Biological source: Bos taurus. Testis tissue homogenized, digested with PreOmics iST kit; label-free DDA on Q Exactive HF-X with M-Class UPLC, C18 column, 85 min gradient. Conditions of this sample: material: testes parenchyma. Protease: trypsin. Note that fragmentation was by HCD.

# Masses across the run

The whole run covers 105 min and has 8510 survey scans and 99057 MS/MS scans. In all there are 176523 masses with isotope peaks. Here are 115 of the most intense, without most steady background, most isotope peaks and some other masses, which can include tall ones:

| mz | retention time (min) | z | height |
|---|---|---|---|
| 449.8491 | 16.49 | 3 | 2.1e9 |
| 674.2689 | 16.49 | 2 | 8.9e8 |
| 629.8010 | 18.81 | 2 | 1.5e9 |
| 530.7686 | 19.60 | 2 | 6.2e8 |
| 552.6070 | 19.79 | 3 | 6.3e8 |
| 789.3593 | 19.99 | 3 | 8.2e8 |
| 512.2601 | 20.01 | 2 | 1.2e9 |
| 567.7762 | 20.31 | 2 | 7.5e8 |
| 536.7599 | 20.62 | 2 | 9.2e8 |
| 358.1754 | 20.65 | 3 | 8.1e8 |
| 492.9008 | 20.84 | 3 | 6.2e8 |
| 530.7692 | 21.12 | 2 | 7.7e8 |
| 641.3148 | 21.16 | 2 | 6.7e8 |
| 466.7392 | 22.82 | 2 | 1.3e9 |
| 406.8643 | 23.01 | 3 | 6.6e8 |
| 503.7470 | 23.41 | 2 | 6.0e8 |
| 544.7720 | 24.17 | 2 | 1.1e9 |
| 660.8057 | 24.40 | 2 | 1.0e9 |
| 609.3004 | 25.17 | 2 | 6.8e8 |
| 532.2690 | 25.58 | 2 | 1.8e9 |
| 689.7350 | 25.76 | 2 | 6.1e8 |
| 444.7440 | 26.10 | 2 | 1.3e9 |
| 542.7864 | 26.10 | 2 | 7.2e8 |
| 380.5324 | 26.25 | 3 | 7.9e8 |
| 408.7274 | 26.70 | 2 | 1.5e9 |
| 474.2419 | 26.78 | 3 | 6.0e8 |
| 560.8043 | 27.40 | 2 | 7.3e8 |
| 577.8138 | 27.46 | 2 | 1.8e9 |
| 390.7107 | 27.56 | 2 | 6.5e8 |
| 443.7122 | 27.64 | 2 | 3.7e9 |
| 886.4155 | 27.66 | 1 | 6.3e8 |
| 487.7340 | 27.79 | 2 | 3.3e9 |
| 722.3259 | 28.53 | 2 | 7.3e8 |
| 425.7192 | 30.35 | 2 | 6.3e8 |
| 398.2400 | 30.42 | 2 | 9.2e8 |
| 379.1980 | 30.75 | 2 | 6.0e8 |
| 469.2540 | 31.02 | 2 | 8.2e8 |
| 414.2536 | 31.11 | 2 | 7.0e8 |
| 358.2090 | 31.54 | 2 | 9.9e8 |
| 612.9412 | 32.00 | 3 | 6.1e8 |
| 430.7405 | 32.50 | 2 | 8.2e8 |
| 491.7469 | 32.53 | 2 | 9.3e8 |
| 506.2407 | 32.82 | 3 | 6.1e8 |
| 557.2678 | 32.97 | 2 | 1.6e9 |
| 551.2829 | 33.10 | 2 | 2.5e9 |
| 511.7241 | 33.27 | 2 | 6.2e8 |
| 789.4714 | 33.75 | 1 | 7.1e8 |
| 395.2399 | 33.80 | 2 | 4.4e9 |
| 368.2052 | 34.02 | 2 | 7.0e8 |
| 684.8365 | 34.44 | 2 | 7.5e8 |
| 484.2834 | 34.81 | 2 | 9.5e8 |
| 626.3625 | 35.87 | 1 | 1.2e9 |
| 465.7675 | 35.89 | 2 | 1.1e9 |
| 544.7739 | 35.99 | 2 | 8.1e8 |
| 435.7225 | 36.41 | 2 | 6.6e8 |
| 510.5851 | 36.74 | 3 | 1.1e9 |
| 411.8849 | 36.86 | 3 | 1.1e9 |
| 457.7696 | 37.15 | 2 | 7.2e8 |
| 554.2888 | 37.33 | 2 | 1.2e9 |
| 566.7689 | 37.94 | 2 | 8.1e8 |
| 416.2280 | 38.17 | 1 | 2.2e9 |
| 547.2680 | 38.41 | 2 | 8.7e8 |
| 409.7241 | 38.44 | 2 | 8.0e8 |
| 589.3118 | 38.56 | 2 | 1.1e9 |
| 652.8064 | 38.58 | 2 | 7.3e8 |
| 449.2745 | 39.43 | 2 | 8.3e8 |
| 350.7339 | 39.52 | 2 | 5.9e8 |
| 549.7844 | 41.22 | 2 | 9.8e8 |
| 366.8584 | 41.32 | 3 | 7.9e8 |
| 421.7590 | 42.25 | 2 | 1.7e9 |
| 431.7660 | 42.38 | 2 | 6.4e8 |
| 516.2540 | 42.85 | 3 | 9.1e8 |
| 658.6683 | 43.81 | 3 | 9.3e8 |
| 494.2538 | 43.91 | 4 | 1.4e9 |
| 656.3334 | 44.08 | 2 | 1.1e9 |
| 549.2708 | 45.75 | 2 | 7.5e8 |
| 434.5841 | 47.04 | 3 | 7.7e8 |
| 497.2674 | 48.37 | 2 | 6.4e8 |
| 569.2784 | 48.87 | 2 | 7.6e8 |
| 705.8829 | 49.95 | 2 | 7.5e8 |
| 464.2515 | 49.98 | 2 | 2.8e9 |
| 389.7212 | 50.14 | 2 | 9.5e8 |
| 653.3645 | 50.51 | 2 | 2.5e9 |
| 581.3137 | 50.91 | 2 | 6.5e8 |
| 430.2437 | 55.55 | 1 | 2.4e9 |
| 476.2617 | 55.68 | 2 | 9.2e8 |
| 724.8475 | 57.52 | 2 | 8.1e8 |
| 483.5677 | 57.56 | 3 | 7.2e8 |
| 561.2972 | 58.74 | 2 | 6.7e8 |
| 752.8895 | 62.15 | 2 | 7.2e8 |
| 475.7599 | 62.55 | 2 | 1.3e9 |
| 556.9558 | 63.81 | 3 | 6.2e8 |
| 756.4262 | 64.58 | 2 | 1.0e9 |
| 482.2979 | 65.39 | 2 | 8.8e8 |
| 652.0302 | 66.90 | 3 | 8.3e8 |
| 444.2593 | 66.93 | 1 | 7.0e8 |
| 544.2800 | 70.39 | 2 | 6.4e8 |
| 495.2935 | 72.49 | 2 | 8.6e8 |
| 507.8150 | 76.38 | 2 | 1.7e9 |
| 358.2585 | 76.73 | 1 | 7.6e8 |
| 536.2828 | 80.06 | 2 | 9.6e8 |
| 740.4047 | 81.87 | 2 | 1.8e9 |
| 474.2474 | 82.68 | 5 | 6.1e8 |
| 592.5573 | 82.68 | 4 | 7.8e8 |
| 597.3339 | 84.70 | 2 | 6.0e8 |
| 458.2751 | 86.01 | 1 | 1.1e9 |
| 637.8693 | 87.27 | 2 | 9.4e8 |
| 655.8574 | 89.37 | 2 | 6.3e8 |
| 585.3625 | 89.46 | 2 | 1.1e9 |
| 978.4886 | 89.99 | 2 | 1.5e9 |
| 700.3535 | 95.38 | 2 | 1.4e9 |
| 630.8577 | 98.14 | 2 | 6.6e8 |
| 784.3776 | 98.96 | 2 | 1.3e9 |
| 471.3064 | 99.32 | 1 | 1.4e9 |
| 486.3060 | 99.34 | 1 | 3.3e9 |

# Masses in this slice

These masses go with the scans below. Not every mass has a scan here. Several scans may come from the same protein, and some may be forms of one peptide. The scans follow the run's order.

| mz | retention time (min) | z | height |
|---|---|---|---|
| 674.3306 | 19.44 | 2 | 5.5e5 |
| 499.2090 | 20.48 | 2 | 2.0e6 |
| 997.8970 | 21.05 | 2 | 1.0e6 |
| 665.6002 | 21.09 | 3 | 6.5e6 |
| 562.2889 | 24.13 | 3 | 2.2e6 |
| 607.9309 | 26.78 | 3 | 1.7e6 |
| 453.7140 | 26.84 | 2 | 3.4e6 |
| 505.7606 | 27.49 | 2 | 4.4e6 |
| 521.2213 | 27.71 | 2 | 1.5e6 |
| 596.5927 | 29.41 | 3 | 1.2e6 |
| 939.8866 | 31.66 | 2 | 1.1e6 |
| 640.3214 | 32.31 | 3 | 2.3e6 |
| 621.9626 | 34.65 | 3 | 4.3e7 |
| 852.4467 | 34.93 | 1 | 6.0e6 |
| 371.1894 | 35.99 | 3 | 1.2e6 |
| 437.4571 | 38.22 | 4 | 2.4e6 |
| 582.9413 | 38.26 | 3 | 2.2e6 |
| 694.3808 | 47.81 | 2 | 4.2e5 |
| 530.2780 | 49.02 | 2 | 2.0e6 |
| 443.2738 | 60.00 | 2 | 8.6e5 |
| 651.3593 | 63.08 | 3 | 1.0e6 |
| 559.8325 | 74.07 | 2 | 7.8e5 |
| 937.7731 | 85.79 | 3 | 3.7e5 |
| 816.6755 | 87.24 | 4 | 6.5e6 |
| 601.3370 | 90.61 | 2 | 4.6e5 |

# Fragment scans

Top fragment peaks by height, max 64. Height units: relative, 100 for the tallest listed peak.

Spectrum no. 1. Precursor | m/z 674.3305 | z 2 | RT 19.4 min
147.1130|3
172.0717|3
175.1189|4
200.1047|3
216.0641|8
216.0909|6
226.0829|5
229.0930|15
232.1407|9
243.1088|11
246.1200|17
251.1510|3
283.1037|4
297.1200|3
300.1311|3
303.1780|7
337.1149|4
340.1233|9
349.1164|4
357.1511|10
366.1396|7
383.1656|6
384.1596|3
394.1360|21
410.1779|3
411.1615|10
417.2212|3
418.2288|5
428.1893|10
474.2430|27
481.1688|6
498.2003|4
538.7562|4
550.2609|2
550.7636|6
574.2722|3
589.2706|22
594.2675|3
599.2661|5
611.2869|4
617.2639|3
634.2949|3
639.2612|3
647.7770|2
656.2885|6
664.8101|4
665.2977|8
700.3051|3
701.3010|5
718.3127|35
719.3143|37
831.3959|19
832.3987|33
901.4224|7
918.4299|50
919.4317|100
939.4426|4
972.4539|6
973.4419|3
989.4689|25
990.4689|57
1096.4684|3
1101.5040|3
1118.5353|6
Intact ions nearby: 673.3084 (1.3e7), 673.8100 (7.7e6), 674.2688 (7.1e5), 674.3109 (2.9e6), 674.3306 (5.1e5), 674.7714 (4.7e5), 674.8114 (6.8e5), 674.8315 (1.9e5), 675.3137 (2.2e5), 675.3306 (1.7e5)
Peptide call: VTAHAEGYTPSSK [fairly high]
Protein: Adipocyte enhancer-binding protein 1 (AEBP1, F1N1C7)
Assigned peaks: y1 at 147.1130; y4 at 418.2288; y9 at 939.4426; y10²⁺ at 538.7562; y11²⁺ at 574.2722

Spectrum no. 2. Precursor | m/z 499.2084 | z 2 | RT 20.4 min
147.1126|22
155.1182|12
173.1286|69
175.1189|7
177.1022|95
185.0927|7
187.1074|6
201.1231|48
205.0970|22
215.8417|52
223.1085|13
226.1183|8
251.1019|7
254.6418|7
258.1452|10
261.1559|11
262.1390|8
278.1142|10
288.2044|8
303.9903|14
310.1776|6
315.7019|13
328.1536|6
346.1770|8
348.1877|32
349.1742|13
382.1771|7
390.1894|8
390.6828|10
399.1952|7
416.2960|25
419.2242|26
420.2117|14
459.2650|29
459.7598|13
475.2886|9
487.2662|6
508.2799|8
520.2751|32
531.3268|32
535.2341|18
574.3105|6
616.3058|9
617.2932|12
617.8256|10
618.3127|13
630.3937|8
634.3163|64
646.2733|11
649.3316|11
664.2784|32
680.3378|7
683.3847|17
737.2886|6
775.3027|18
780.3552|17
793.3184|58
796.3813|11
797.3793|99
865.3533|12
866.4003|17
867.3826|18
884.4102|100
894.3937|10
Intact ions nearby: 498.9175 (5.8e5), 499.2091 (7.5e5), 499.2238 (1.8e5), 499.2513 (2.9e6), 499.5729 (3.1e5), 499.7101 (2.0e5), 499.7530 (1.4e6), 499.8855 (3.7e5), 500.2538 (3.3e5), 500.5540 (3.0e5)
Peptide call: GFEEDASDK [high]
Protein: 17S U2 SnRNP complex component HTATSF1 (HTATSF1, A0A3Q1ML81)
Assigned peaks: y1 at 147.1126; y2 at 262.1390; y3 at 349.1742; y4 at 420.2117; y5 at 535.2341; y6 at 664.2784; y7 at 793.3184; b2 at 205.0970; y6-H2O at 646.2733; y7-H2O at 775.3027; a2 at 177.1022
Probable co-eluting peptide: LSYNTASNK/2 at m/z 499.25, with b2 at 201.1231; y2 at 261.1559; y3 at 348.1877; y4 at 419.2242; y5 at 520.2751; y6 at 634.3163; y7 at 797.3793; y8 at 884.4102

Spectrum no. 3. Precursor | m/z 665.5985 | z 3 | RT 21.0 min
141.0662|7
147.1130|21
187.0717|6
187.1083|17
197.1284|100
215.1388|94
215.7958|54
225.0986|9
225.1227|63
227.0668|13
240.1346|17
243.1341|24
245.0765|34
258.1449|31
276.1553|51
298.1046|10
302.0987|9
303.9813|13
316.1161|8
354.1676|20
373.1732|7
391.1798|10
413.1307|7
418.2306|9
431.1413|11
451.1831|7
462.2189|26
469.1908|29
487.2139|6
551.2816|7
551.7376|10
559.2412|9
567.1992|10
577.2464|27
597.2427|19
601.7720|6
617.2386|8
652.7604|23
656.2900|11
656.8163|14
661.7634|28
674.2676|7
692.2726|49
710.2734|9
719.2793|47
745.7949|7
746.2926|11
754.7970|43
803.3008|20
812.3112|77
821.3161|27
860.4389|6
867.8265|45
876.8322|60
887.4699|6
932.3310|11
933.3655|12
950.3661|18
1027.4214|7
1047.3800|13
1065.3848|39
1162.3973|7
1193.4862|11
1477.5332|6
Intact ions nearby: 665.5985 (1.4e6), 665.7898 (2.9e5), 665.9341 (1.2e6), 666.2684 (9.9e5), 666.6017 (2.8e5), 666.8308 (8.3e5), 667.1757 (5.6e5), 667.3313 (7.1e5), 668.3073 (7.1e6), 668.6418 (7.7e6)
Peptide call: ELEDADEKDEEDDADEK [high]
Protein: 17S U2 SnRNP complex component HTATSF1 (HTATSF1, A0A3Q1ML81)
Assigned peaks: y1 at 147.1130; y2 at 276.1553; y3 at 391.1798; y4 at 462.2189; y5 at 577.2464; y6 at 692.2726; y7 at 821.3161; y8 at 950.3661; y9 at 1065.3848; y10 at 1193.4862; y10²⁺ at 597.2427; y11²⁺ at 661.7634; y12²⁺ at 719.2793; y13²⁺ at 754.7970; y14²⁺ at 812.3112; y15²⁺ at 876.8322; y16²⁺ at 933.3655; b2 at 243.1341; y2-H2O at 258.1449; y3-H2O at 373.1732; y5-H2O at 559.2412; y6-H2O at 674.2676; y7-H2O at 803.3008; y9-H2O at 1047.3800; y11-H2O²⁺ at 652.7604; y12-H2O²⁺ at 710.2734; y13-H2O²⁺ at 745.7949; y15-H2O²⁺ at 867.8265; b2-H2O at 225.1227; b3-H2O at 354.1676; b4-H2O at 469.1908; b9-H2O at 1027.4214; a2 at 215.1388; internal DA at 187.0717; internal ED-H2O at 227.0668; internal ED at 245.0765; internal EDA-H2O at 298.1046; internal DAD at 302.0987; internal EDA at 316.1161; internal EDAD at 431.1413; y13-H2O²⁺+i at 746.2926

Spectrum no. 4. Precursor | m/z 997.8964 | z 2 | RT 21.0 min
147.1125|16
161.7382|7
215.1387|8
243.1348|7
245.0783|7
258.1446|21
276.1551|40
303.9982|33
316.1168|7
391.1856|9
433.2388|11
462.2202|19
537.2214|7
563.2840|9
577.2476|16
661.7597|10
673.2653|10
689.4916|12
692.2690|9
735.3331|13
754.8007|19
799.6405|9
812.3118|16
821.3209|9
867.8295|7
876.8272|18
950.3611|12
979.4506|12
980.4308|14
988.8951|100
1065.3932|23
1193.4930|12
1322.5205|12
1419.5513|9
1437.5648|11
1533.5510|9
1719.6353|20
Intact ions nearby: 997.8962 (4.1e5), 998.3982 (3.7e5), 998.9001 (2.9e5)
Same neutral mass as scan 3, in a different charge state and at about the same time. The peaks in common include scan 3's y7, y8, y9, y10, y11²⁺, y13²⁺, y14²⁺ and y15²⁺.
Peptide call: ELEDADEKDEEDDADEK [high]
Protein: 17S U2 SnRNP complex component HTATSF1 (HTATSF1, A0A3Q1ML81)
Assigned peaks: y1 at 147.1125; y2 at 276.1551; y3 at 391.1856; y4 at 462.2202; y5 at 577.2476; y6 at 692.2690; y7 at 821.3209; y8 at 950.3611; y9 at 1065.3932; y10 at 1193.4930; y11 at 1322.5205; y11²⁺ at 661.7597; y12 at 1437.5648; y13²⁺ at 754.8007; y14²⁺ at 812.3118; y15²⁺ at 876.8272; b2 at 243.1348; b6 at 673.2653; b13 at 1533.5510; b15 at 1719.6353; y2-H2O at 258.1446; y12-H2O at 1419.5513; y15-H2O²⁺ at 867.8295; a2 at 215.1387; precursor-H2O²⁺ at 988.8951; internal ED at 245.0783; internal EDA at 316.1168

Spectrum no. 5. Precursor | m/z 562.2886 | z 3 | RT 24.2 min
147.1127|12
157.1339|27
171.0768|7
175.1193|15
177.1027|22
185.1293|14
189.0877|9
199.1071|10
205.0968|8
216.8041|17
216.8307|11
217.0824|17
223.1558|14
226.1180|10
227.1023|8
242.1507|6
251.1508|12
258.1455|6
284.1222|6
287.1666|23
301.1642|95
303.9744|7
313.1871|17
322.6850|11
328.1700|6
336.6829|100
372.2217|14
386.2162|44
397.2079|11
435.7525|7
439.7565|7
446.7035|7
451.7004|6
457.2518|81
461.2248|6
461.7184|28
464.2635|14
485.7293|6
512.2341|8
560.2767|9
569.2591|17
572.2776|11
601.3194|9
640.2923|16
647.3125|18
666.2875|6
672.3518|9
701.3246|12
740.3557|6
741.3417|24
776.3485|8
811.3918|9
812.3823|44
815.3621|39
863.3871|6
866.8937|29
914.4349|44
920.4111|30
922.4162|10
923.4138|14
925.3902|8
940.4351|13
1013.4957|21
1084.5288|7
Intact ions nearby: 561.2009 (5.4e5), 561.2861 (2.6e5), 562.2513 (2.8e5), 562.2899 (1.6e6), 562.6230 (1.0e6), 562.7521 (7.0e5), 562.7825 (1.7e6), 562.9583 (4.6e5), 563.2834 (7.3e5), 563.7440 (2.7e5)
Peptide call: HIVNHAVVNEDPNAR [high]
Protein: Kinesin family member 13B (KIF13B, A0A3Q1NM85)
Assigned peaks: y1 at 175.1193; y4 at 457.2518; y5 at 572.2776; y6 at 701.3246; y7 at 815.3621; y8 at 914.4349; y9 at 1013.4957; y10 at 1084.5288; b2 at 251.1508; b4 at 464.2635; b5 at 601.3194; b5²⁺ at 301.1642; b6 at 672.3518; b6²⁺ at 336.6829; b7²⁺ at 386.2162; b8²⁺ at 435.7525; b6-NH3²⁺ at 328.1700; a2 at 223.1558
Probable co-eluting peptide: ALQATAGNSYK/2 at m/z 562.29, with y1 at 147.1127; b2 at 185.1293; b3 at 313.1871; y3 at 397.2079; y7 at 740.3557; y8 at 811.3918

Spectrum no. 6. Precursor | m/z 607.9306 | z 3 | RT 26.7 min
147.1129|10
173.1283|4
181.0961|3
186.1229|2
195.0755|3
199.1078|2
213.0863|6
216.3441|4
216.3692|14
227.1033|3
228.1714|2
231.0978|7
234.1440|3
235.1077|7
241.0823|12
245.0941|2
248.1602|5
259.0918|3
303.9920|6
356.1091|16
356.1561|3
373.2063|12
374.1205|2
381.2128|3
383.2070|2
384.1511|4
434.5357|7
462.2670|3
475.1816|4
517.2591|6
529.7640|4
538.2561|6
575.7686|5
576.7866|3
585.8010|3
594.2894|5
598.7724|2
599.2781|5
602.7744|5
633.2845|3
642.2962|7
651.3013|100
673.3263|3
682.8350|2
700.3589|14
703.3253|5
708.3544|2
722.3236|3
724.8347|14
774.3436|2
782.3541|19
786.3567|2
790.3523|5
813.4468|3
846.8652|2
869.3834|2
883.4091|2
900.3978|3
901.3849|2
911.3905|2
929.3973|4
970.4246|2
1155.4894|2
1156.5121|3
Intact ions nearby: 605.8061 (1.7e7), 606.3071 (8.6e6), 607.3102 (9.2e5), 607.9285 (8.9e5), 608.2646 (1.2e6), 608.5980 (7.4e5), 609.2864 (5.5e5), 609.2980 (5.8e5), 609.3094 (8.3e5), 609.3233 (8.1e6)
Peptide call: EEDFPERESGEGSPEK [high]
Protein: 17S U2 SnRNP complex component HTATSF1 (HTATSF1, A0A3Q1ML81)
Assigned peaks: y1 at 147.1129; y3 at 373.2063; y5 at 517.2591; y7 at 703.3253; y8 at 790.3523; y10²⁺ at 538.2561; y11²⁺ at 602.7744; y12²⁺ at 651.3013; y13²⁺ at 724.8347; y14²⁺ at 782.3541; y15²⁺ at 846.8652; b2 at 259.0918; b3 at 374.1205; y9-H2O at 901.3849; y12-H2O²⁺ at 642.2962; b2-H2O at 241.0823; b3-H2O at 356.1091; a2 at 231.0978; precursor²⁺ at 911.3905; internal PE-CO at 199.1078; internal PE at 227.1033; internal PERES at 599.2781

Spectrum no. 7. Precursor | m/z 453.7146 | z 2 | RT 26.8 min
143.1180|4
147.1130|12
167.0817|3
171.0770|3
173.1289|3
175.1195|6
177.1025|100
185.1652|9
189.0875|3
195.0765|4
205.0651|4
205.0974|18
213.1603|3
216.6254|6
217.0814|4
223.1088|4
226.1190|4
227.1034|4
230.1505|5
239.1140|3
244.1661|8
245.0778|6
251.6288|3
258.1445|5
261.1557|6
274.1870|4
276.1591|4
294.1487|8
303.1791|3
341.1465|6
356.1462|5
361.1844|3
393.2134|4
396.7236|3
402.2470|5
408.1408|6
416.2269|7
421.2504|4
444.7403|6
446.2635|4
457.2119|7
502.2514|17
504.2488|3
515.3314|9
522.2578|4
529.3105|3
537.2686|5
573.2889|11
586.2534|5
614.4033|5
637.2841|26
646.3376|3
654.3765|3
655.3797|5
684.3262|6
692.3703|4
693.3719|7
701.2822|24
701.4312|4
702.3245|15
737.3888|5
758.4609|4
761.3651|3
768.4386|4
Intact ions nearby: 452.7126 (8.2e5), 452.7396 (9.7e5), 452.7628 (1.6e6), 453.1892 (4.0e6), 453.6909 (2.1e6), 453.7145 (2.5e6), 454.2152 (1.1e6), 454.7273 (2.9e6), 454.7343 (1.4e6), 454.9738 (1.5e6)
Peptide call: GFEAPEEK [high]
Protein: Adipocyte enhancer-binding protein 1 (AEBP1, F1N1C7)
Assigned peaks: y1 at 147.1130; y2 at 276.1591; y4 at 502.2514; y4²⁺ at 251.6288; y5 at 573.2889; y6 at 702.3245; b2 at 205.0974; y2-H2O at 258.1445; y6-H2O at 684.3262; a2 at 177.1025; internal PEE at 356.1462

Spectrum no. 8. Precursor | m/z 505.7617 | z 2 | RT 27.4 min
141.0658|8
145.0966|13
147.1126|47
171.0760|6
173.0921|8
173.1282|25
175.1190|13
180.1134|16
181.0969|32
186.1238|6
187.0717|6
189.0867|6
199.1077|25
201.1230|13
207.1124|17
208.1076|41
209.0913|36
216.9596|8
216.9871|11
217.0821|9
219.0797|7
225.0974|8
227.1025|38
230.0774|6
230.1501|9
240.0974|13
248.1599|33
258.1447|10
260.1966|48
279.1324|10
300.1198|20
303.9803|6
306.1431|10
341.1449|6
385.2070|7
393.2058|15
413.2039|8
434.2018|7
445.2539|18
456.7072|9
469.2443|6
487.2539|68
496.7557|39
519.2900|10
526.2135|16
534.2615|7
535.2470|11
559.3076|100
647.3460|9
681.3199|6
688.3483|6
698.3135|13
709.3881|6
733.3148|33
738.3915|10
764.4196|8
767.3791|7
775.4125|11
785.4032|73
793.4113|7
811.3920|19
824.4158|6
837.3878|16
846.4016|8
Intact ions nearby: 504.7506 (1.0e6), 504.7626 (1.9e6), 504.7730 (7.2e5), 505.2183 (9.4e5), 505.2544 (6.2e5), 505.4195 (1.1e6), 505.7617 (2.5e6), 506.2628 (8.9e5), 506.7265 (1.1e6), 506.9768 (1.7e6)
Peptide call: QPPEPSDLK [high]
Protein: 17S U2 SnRNP complex component HTATSF1 (HTATSF1, A0A3Q1ML81)
Assigned peaks: y1 at 147.1126; y2 at 260.1966; y5 at 559.3076; y6 at 688.3483; y7 at 785.4032; y7²⁺ at 393.2058; b2-H2O at 208.1076; b2-NH3 at 209.0913; b3-NH3 at 306.1431; b4-H2O at 434.2018; b7-H2O at 733.3148; b8-H2O at 846.4016; precursor-H2O²⁺ at 496.7557; internal PE-CO at 199.1077; internal PE at 227.1025; internal PSD at 300.1198; internal PSDL at 413.2039; internal PEPSD at 526.2135

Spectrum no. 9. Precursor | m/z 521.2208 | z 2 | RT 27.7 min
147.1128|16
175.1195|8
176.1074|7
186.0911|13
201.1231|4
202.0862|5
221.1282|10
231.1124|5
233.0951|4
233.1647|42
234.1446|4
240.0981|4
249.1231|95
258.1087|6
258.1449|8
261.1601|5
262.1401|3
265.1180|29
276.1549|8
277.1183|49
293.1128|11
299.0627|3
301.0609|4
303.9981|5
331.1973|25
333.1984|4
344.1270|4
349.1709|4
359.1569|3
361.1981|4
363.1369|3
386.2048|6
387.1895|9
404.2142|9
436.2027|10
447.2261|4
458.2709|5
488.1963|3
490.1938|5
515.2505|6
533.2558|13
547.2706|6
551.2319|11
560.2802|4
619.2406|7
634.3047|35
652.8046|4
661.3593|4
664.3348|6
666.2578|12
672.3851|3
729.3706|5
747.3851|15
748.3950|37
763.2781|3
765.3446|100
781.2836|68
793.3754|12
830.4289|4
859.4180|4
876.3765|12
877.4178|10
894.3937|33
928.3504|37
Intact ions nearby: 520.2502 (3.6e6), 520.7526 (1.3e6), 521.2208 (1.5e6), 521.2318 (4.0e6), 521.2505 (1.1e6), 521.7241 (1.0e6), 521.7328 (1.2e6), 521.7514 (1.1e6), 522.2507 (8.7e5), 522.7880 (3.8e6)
Peptide call: LFDDDSSDK [high]
Protein: 17S U2 SnRNP complex component HTATSF1 (HTATSF1, A0A3Q1ML81)
Assigned peaks: y1 at 147.1128; y2 at 262.1401; y3 at 349.1709; y4 at 436.2027; y5 at 551.2319; y6 at 666.2578; y7 at 781.2836; y8 at 928.3504; b2 at 261.1601; y7-H2O at 763.2781; a2 at 233.1647
Probable co-eluting peptide: FEMTEQEK/2 at m/z 521.23, with y2 at 276.1549; b2 at 277.1183; y3 at 404.2142; y4 at 533.2558; y5 at 634.3047; y6 at 765.3446

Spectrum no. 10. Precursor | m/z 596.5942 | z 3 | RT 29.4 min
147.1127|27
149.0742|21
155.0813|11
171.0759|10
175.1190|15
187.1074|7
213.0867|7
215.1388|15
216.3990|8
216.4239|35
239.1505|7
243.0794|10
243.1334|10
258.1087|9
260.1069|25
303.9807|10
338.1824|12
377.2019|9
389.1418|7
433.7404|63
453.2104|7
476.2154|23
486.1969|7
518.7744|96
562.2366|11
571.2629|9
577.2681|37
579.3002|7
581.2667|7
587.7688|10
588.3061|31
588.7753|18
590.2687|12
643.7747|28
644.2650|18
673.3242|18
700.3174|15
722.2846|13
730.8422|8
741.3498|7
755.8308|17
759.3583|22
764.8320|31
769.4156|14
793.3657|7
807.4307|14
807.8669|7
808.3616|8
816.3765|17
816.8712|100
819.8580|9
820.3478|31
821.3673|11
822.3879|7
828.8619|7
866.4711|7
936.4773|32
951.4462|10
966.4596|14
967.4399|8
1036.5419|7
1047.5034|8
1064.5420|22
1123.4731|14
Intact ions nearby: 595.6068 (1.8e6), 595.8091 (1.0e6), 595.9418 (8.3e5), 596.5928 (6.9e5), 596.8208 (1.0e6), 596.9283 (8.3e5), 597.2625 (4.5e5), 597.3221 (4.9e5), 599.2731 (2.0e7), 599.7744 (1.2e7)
Peptide call: MQELYGDTKDDDTEK [high]
Protein: 17S U2 SnRNP complex component HTATSF1 (HTATSF1, A0A3Q1ML81)
Assigned peaks: y1 at 147.1127; y3 at 377.2019; y6 at 722.2846; y8²⁺ at 476.2154; y10 at 1123.4731; y10²⁺ at 562.2366; y11²⁺ at 643.7747; y12²⁺ at 700.3174; y13²⁺ at 764.8320; y14²⁺ at 828.8619; b2 at 260.1069; b3 at 389.1418; y13-H2O²⁺ at 755.8308; y14-H2O²⁺ at 819.8580; y14-NH3²⁺ at 820.3478; b2-NH3 at 243.0794

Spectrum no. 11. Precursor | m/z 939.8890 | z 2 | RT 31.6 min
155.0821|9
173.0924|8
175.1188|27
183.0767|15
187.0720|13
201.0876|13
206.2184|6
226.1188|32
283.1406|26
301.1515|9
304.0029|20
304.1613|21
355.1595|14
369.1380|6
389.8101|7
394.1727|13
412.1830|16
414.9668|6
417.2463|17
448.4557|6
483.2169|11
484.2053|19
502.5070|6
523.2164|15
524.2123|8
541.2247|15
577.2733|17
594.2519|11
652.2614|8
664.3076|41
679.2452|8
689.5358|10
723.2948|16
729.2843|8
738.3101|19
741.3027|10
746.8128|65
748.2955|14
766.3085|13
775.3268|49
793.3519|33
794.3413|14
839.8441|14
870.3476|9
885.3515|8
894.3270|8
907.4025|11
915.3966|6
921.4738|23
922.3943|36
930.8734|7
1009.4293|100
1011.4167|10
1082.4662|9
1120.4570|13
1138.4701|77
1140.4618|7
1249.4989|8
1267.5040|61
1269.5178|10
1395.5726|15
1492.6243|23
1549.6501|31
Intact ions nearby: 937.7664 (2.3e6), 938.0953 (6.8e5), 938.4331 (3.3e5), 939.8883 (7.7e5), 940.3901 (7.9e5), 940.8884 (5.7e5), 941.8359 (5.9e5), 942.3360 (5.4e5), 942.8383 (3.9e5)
Peptide call: EAEGPQEESEESC[+57.0215]LER [high]
Protein: 17S U2 SnRNP complex component HTATSF1 (HTATSF1, A0A3Q1ML81)
Assigned peaks: y1 at 175.1188; y2 at 304.1613; y3 at 417.2463; y4 at 577.2733; y5 at 664.3076; y6 at 793.3519; y7 at 922.3943; y8 at 1009.4293; y9 at 1138.4701; y10 at 1267.5040; y11 at 1395.5726; y12 at 1492.6243; y12²⁺ at 746.8128; y13 at 1549.6501; y13²⁺ at 775.3268; y14²⁺ at 839.8441; b2 at 201.0876; b5 at 484.2053; b7 at 741.3027; b8 at 870.3476; y9-H2O at 1120.4570; y10-H2O at 1249.4989; y12-NH3²⁺ at 738.3101; b2-H2O at 183.0767; b4-H2O at 369.1380; b6-H2O at 594.2519; b7-H2O at 723.2948; a2 at 173.0924; precursor-H2O²⁺ at 930.8734; internal GP at 155.0821; internal EG at 187.0720; internal PQ at 226.1188; internal GPQ at 283.1406; internal PQE at 355.1595; internal EGPQ at 412.1830

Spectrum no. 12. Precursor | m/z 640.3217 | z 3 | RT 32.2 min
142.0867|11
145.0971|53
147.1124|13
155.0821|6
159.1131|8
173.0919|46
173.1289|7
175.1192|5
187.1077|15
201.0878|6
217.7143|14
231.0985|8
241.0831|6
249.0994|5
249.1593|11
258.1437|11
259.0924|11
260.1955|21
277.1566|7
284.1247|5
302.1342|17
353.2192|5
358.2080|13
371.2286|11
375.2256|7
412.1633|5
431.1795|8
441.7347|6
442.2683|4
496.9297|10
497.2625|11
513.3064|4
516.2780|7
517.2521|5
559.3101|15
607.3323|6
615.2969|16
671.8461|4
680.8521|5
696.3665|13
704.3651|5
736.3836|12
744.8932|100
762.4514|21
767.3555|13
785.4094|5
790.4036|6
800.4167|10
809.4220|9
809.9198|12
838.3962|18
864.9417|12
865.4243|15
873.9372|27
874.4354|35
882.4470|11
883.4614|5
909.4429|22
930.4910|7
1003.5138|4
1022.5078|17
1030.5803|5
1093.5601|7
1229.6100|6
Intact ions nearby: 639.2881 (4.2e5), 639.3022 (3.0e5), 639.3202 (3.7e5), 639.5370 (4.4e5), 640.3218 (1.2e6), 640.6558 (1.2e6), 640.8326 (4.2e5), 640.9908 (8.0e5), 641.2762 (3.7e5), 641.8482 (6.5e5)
Compared with scan 8, this peptide measures about 908.43 Da heavier. Shared peaks include that scan's y1, y2, y5 and y7.
Peptide call: TAEEPPQRQPPEPSDLK [high]
Protein: 17S U2 SnRNP complex component HTATSF1 (HTATSF1, A0A3Q1ML81)
Assigned peaks: y1 at 147.1124; y2 at 260.1955; y3 at 375.2256; y5 at 559.3101; y7 at 785.4094; y8 at 882.4470; y8²⁺ at 441.7347; y12²⁺ at 696.3665; y13²⁺ at 744.8932; y14²⁺ at 809.4220; y15²⁺ at 873.9372; b2 at 173.0919; b3 at 302.1342; b4 at 431.1795; b8 at 909.4429; y8-NH3 at 865.4243; y13-NH3²⁺ at 736.3836; y14-H2O²⁺ at 800.4167; y15-H2O²⁺ at 864.9417; b2-H2O at 155.0821; b3-H2O at 284.1247; a2 at 145.0971; internal AE at 201.0878; internal EE-CO at 231.0985; internal EE-H2O at 241.0831; internal EE at 259.0924; internal PPQRQ at 607.3323; y14²⁺+i at 809.9198; y15²⁺+i at 874.4354

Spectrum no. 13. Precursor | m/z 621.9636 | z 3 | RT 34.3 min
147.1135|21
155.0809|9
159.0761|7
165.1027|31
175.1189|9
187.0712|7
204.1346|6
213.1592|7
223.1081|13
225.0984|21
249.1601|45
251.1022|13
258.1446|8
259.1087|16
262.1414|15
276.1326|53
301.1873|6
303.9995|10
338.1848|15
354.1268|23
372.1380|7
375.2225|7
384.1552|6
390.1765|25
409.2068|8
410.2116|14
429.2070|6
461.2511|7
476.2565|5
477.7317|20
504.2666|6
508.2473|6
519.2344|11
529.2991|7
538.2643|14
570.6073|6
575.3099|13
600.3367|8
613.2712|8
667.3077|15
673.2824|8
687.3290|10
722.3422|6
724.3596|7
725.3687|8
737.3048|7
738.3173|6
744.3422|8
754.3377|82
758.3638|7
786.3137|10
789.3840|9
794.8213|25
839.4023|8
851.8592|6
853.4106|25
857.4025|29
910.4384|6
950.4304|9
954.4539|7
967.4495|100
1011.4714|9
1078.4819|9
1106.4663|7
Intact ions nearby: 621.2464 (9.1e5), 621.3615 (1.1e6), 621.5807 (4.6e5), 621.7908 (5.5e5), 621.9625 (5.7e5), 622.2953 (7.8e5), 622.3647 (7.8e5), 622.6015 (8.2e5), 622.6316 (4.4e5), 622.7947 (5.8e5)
Peptide call: no reliable match
Seems to contain ions of: FQNVSEAEYR/2 at m/z 621.79, with y1 at 175.1189; b2 at 276.1326; y2 at 338.1848; b3 at 390.1765; y4 at 538.2643; y5 at 667.3077; y6 at 754.3377; y7 at 853.4106; y8 at 967.4495

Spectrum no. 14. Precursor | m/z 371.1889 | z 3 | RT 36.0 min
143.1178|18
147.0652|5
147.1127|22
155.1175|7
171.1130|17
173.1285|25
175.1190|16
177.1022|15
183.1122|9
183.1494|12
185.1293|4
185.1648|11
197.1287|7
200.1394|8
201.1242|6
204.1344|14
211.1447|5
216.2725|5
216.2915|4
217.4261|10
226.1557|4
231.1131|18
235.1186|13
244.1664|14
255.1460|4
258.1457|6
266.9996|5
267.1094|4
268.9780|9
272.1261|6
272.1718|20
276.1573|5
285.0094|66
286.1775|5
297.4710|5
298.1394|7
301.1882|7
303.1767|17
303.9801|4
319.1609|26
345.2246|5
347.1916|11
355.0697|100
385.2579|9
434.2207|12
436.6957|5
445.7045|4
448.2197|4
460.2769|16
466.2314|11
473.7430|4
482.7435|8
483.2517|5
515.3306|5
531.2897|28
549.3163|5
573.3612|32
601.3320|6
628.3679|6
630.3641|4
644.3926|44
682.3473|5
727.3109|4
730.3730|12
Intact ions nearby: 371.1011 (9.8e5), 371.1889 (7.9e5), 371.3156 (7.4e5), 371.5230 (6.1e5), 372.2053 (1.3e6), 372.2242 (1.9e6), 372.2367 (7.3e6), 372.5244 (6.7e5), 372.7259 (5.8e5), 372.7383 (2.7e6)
Peptide call: FPHESELPR [fairly high]
Protein: Adipocyte enhancer-binding protein 1 (AEBP1, F1N1C7)
Assigned peaks: y1 at 175.1190; y2 at 272.1718; y3 at 385.2579; y5 at 601.3320; y6 at 730.3730; y7²⁺ at 434.2207; y8²⁺ at 482.7435; b6 at 727.3109; y2-NH3 at 255.1460; y8-H2O²⁺ at 473.7430

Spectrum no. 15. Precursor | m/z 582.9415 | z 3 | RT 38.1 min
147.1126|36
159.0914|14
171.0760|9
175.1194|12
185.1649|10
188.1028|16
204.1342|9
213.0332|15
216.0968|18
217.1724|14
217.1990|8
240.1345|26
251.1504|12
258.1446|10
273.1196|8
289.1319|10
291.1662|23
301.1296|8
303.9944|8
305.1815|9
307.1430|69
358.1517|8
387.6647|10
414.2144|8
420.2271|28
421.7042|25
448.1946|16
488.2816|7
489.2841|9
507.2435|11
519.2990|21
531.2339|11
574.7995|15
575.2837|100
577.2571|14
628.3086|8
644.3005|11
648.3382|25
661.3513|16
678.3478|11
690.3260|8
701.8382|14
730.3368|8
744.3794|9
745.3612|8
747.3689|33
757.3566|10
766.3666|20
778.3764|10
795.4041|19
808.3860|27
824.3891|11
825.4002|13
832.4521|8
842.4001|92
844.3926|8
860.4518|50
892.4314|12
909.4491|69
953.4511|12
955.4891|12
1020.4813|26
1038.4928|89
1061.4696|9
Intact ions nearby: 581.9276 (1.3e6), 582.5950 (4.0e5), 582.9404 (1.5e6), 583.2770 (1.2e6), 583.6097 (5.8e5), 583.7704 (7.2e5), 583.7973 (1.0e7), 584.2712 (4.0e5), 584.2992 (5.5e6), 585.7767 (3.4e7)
Peptide call: NTEFYHIPTHSDASK [high]
Protein: PDZ and LIM domain 5 (PDLIM5, A0A3Q1N6S6)
Assigned peaks: y1 at 147.1126; y3 at 305.1815; y5 at 507.2435; y6 at 644.3005; y7 at 745.3612; y8 at 842.4001; y8²⁺ at 421.7042; y9 at 955.4891; y11²⁺ at 628.3086; y12²⁺ at 701.8382; y13²⁺ at 766.3666; b2 at 216.0968; y8-H2O at 824.3891; y13-H2O²⁺ at 757.3566; y14-NH3²⁺ at 808.3860; b6-H2O²⁺ at 387.6647; a2 at 188.1028; precursor-NH3³⁺ at 577.2571; internal YHI at 414.2144
Probable co-eluting peptide: KENFEVLC[+57.0215]K/2 at m/z 583.80, with b2 at 258.1446; y2 at 307.1430; y3 at 420.2271; y4 at 519.2990; y5 at 648.3382; b6 at 747.3689; y6 at 795.4041; b7 at 860.4518; y7 at 909.4491; b8 at 1020.4813; y8 at 1038.4928

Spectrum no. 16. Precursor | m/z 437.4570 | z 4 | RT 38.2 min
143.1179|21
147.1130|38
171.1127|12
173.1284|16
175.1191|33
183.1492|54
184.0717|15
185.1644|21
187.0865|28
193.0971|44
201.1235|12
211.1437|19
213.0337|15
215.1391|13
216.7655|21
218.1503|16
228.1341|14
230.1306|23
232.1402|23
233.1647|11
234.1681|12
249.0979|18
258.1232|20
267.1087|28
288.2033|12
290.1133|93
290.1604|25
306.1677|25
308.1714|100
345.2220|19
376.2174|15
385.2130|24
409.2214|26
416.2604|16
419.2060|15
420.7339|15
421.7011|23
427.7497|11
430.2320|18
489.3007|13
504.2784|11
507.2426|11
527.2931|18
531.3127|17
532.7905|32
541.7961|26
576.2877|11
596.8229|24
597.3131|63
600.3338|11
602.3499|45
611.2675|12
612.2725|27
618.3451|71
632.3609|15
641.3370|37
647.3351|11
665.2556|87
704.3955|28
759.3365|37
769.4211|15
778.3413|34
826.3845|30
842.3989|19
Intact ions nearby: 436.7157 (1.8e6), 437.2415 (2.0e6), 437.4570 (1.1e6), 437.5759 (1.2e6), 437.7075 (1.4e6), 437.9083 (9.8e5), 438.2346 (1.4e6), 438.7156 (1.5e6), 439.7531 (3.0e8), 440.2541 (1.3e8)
Same neutral mass as scan 15, at another charge and at about the same time. Shared peaks include that scan's y1, y5, y8 and y8²⁺.
Peptide call: NTEFYHIPTHSDASK [fairly high]
Protein: PDZ and LIM domain 5 (PDLIM5, A0A3Q1N6S6)
Assigned peaks: y1 at 147.1130; y5 at 507.2426; y8 at 842.3989; y8²⁺ at 421.7011; y11³⁺ at 419.2060; b10-NH3²⁺ at 612.2725

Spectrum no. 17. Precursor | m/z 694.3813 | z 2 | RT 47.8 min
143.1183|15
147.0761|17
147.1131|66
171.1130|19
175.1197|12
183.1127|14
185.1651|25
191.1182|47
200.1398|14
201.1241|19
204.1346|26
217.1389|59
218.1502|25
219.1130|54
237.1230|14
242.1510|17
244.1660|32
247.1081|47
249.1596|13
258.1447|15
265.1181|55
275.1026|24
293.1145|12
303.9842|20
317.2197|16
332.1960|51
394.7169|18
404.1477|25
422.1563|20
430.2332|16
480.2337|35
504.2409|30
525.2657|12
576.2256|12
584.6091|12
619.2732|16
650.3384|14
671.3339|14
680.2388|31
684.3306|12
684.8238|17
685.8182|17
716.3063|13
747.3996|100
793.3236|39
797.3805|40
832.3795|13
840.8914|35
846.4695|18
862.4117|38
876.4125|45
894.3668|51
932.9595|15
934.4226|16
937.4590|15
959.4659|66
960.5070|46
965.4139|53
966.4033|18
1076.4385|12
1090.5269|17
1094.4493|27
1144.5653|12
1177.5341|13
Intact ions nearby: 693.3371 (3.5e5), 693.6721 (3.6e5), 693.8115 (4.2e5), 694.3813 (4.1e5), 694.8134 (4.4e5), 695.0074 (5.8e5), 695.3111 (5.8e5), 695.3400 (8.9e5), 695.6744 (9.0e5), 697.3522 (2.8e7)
Peptide call: VSLQNVGSASQIGK [fairly high]
Protein: Protein phosphatase Mn(2+)-dependent 1K (PPM1K, Q2PC20)
Assigned peaks: y1 at 147.1131; y2 at 204.1346; y3 at 317.2197; y8 at 747.3996; y9 at 846.4695; y10 at 960.5070; b5-NH3 at 525.2657

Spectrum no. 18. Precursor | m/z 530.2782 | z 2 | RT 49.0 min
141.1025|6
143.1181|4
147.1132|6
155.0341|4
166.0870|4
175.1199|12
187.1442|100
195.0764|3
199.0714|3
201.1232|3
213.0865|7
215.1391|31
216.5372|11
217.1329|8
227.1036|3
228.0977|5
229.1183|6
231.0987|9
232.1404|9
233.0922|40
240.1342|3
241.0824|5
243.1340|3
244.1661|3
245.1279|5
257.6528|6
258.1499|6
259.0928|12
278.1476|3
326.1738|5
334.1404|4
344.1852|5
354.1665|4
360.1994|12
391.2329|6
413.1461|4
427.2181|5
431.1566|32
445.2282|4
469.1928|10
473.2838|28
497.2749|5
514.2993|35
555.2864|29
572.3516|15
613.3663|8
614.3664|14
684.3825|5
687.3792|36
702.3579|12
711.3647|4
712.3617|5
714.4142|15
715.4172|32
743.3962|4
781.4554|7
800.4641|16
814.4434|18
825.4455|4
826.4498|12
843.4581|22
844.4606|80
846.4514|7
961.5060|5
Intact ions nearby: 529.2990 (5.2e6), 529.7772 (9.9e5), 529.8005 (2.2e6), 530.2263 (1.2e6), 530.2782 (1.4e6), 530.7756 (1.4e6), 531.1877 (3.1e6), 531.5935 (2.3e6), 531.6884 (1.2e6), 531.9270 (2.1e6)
Peptide call: EEIDVLQGR selected as M+1 [high]
Protein: Fibroleukin (FGL2, Q29RY7)
Assigned peaks: y1 at 175.1199; y2 at 232.1404; y3 at 360.1994; y4 at 473.2838; y5 at 572.3516; y6 at 687.3792; y7 at 800.4641; b2 at 259.0928; b2-H2O at 241.0824; b3-H2O at 354.1665; b4-H2O at 469.1928; a2 at 231.0987; a3 at 344.1852

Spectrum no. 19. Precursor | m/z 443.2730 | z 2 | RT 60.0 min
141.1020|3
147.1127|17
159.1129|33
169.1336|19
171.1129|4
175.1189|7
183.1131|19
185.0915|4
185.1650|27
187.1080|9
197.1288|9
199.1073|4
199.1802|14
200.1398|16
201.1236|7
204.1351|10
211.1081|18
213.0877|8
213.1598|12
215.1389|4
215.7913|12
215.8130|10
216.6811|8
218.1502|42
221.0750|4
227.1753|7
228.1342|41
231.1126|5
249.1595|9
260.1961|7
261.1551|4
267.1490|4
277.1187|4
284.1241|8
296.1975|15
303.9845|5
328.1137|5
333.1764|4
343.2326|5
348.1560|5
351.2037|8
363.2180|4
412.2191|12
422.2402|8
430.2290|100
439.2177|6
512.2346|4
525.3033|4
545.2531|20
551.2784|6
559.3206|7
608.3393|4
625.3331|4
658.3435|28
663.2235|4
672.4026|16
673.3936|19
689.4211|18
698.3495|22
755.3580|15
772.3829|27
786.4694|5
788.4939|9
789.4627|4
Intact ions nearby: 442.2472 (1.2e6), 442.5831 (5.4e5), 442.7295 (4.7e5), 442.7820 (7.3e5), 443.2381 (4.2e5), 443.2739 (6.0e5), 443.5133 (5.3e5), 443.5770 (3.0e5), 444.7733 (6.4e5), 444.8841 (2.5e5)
Peptide call: no reliable match

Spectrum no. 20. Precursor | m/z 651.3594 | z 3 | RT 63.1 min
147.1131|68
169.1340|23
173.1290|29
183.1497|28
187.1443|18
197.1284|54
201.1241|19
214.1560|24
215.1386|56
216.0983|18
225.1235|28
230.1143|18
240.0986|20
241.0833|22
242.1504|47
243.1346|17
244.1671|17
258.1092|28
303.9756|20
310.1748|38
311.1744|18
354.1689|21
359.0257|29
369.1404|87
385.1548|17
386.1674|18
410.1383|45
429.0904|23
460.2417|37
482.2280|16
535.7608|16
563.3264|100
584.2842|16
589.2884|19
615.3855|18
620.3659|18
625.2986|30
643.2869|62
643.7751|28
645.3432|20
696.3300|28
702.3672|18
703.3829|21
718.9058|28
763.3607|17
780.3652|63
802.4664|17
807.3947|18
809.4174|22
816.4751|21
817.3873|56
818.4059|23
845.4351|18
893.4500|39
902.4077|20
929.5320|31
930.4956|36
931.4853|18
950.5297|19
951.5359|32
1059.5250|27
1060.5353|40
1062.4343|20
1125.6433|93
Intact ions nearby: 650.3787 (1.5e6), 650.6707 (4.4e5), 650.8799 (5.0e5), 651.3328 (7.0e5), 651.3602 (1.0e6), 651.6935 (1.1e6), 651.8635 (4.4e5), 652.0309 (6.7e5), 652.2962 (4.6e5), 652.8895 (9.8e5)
Peptide call: QEQIQSLPVQQHLIYK [fairly high]
Protein: Fibroleukin (FGL2, Q29RY7)
Assigned peaks: y1 at 147.1131; y2 at 310.1748; y9 at 1125.6433; y9²⁺ at 563.3264; b2 at 258.1092; b3 at 386.1674; y12-NH3²⁺ at 718.9058; b2-H2O at 240.0986; b2-NH3 at 241.0833; b3-NH3 at 369.1404; b4-NH3 at 482.2280; b6-H2O at 696.3300; b7-H2O at 809.4174; a2 at 230.1143

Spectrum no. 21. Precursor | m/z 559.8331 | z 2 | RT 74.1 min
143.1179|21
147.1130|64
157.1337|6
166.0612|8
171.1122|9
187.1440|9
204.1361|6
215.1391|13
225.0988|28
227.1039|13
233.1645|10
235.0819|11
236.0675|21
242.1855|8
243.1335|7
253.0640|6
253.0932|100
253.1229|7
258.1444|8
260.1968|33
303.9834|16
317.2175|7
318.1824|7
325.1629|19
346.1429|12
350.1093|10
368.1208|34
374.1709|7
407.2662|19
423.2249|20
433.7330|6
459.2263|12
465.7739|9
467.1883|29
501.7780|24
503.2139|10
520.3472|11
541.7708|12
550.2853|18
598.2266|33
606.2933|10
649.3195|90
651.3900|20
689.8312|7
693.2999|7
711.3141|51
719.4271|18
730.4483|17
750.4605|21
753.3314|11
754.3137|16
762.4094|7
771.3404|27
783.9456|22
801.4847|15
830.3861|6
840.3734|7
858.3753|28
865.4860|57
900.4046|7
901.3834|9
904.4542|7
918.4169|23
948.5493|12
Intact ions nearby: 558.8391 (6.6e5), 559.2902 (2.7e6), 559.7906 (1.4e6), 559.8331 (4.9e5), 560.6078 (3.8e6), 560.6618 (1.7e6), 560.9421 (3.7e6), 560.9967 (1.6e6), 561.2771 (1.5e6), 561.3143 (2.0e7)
Peptide call: GLFATQLIQK [fairly high]
Protein: Protein-lysine N-trimethyltransferase SMYD5 (SMYD5, A0A3S5ZPV5)
Assigned peaks: y1 at 147.1130; y6 at 730.4483; y7 at 801.4847; y8 at 948.5493; b2 at 171.1122; b3 at 318.1824; y2-NH3 at 258.1444; y8-H2O²⁺ at 465.7739; a2 at 143.1179
Probable co-eluting peptide: DHDVMLFLK/2 at m/z 559.29, with b2 at 253.0932; y2 at 260.1968; b3 at 368.1208; y3 at 407.2662; b4 at 467.1883; y4 at 520.3472; b5 at 598.2266; y5 at 651.3900; b6 at 711.3141; y6 at 750.4605; y7 at 865.4860

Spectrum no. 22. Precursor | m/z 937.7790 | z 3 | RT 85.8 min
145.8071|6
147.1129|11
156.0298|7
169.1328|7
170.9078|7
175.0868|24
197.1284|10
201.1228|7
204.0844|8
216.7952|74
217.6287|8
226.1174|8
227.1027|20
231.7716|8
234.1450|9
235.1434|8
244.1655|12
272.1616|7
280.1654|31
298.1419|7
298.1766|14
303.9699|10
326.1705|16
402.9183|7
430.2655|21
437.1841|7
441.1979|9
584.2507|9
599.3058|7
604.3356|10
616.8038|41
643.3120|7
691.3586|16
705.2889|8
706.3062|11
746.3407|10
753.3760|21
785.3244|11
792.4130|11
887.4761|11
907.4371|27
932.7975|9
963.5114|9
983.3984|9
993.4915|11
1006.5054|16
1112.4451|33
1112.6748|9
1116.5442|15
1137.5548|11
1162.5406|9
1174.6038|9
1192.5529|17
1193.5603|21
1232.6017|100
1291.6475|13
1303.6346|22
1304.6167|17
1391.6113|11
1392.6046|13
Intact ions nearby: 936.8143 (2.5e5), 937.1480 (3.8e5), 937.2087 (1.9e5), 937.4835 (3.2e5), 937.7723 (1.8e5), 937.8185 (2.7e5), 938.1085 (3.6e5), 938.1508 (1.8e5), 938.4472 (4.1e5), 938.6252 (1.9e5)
Peptide call: YDFWDQQEPVTVAPEVDTSSSPVSK [fairly high]
Protein: Kinesin family member 13B (KIF13B, A0A3Q1NM85)
Assigned peaks: y1 at 147.1129; y2 at 234.1450; y4 at 430.2655; y6 at 604.3356; y7 at 691.3586; y8 at 792.4130; y9 at 907.4371; y10 at 1006.5054; y12 at 1232.6017; y12²⁺ at 616.8038; y13 at 1303.6346; y22²⁺ at 1193.5603; b7 at 983.3984; b8 at 1112.4451; y13-H2O²⁺ at 643.3120; internal TVA at 272.1616; internal PVT-H2O at 280.1654; internal APE at 298.1419; internal PVT at 298.1766; internal EPV at 326.1705; internal PEVD at 441.1979

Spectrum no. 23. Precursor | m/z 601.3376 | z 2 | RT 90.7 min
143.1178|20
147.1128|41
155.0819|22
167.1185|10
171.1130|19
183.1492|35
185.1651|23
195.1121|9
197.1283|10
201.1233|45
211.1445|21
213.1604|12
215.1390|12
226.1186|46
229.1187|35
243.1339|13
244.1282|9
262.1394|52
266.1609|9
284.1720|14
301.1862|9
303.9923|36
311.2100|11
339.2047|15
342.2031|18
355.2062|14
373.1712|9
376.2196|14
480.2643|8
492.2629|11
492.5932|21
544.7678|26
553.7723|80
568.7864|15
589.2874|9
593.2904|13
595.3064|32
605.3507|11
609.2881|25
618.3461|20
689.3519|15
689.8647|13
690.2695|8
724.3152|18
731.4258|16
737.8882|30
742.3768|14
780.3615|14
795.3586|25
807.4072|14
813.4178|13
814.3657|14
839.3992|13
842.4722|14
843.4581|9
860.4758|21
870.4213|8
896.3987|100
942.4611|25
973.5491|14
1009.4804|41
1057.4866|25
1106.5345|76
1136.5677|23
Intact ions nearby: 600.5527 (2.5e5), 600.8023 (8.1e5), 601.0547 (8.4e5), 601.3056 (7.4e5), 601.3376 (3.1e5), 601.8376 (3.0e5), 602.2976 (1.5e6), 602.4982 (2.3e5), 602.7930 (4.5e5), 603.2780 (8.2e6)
Peptide call: DLLEIIETQK [high]
Protein: GRIP and coiled-coil domain-containing protein 1 (GCC1, E1BJZ4)
Assigned peaks: y1 at 147.1128; y3 at 376.2196; y5 at 618.3461; y6 at 731.4258; y7 at 860.4758; y8 at 973.5491; b2 at 229.1187; b3 at 342.2031; a2 at 201.1233

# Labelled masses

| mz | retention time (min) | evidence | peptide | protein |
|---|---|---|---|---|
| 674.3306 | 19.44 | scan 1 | VTAHAEGYTPSSK | AEBP1 |
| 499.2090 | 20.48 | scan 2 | GFEEDASDK | HTATSF1 |
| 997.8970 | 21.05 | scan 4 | ELEDADEKDEEDDADEK | HTATSF1 |
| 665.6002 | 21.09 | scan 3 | ELEDADEKDEEDDADEK | HTATSF1 |
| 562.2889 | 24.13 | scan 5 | HIVNHAVVNEDPNAR | KIF13B |
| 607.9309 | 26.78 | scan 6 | EEDFPERESGEGSPEK | HTATSF1 |
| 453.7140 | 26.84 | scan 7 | GFEAPEEK | AEBP1 |
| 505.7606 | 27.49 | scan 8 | QPPEPSDLK | HTATSF1 |
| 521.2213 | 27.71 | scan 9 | LFDDDSSDK | HTATSF1 |
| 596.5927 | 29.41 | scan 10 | MQELYGDTKDDDTEK | HTATSF1 |
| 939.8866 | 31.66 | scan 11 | EAEGPQEESEESC[+57.0215]LER | HTATSF1 |
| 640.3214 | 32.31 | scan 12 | TAEEPPQRQPPEPSDLK | HTATSF1 |
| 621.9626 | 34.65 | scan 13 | unassigned | - |
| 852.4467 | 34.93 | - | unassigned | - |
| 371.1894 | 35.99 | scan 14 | FPHESELPR | AEBP1 |
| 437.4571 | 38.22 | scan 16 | NTEFYHIPTHSDASK | PDLIM5 |
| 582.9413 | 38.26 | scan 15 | NTEFYHIPTHSDASK | PDLIM5 |
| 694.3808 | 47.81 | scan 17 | VSLQNVGSASQIGK | PPM1K |
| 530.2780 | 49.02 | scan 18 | EEIDVLQGR selected as M+1 | FGL2 |
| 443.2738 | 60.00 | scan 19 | unassigned | - |
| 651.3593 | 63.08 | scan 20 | QEQIQSLPVQQHLIYK | FGL2 |
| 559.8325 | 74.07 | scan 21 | GLFATQLIQK | SMYD5 |
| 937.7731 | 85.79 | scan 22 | YDFWDQQEPVTVAPEVDTSSSPVSK | KIF13B |
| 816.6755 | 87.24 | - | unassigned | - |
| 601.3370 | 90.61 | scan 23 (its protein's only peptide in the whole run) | DLLEIIETQK | GCC1 (rests on one peptide) |

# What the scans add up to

- Scans 1, 7 and 14: 3 peptides of Adipocyte enhancer-binding protein 1 (AEBP1, F1N1C7). These scans cover residues 300-307, 904-912 and 977-989 of its 1170 residues.
- Scans 2, 3, 4, 6, 8, 9, 10, 11 and 12: 8 peptides of 17S U2 SnRNP complex component HTATSF1 (HTATSF1, A0A3Q1ML81). These scans cover residues 18-32, 96-112, 457-472, 484-499, 590-598, 672-688 and 724-732 of its 773 residues.
- Scans 5 and 22: 2 peptides of Kinesin family member 13B (KIF13B, A0A3Q1NM85). These scans cover residues 489-503 and 1029-1053 of its 2018 residues.
- Scans 18 and 20: 2 peptides of Fibroleukin (FGL2, Q29RY7). These scans cover residues 149-157 and 198-213 of its 441 residues.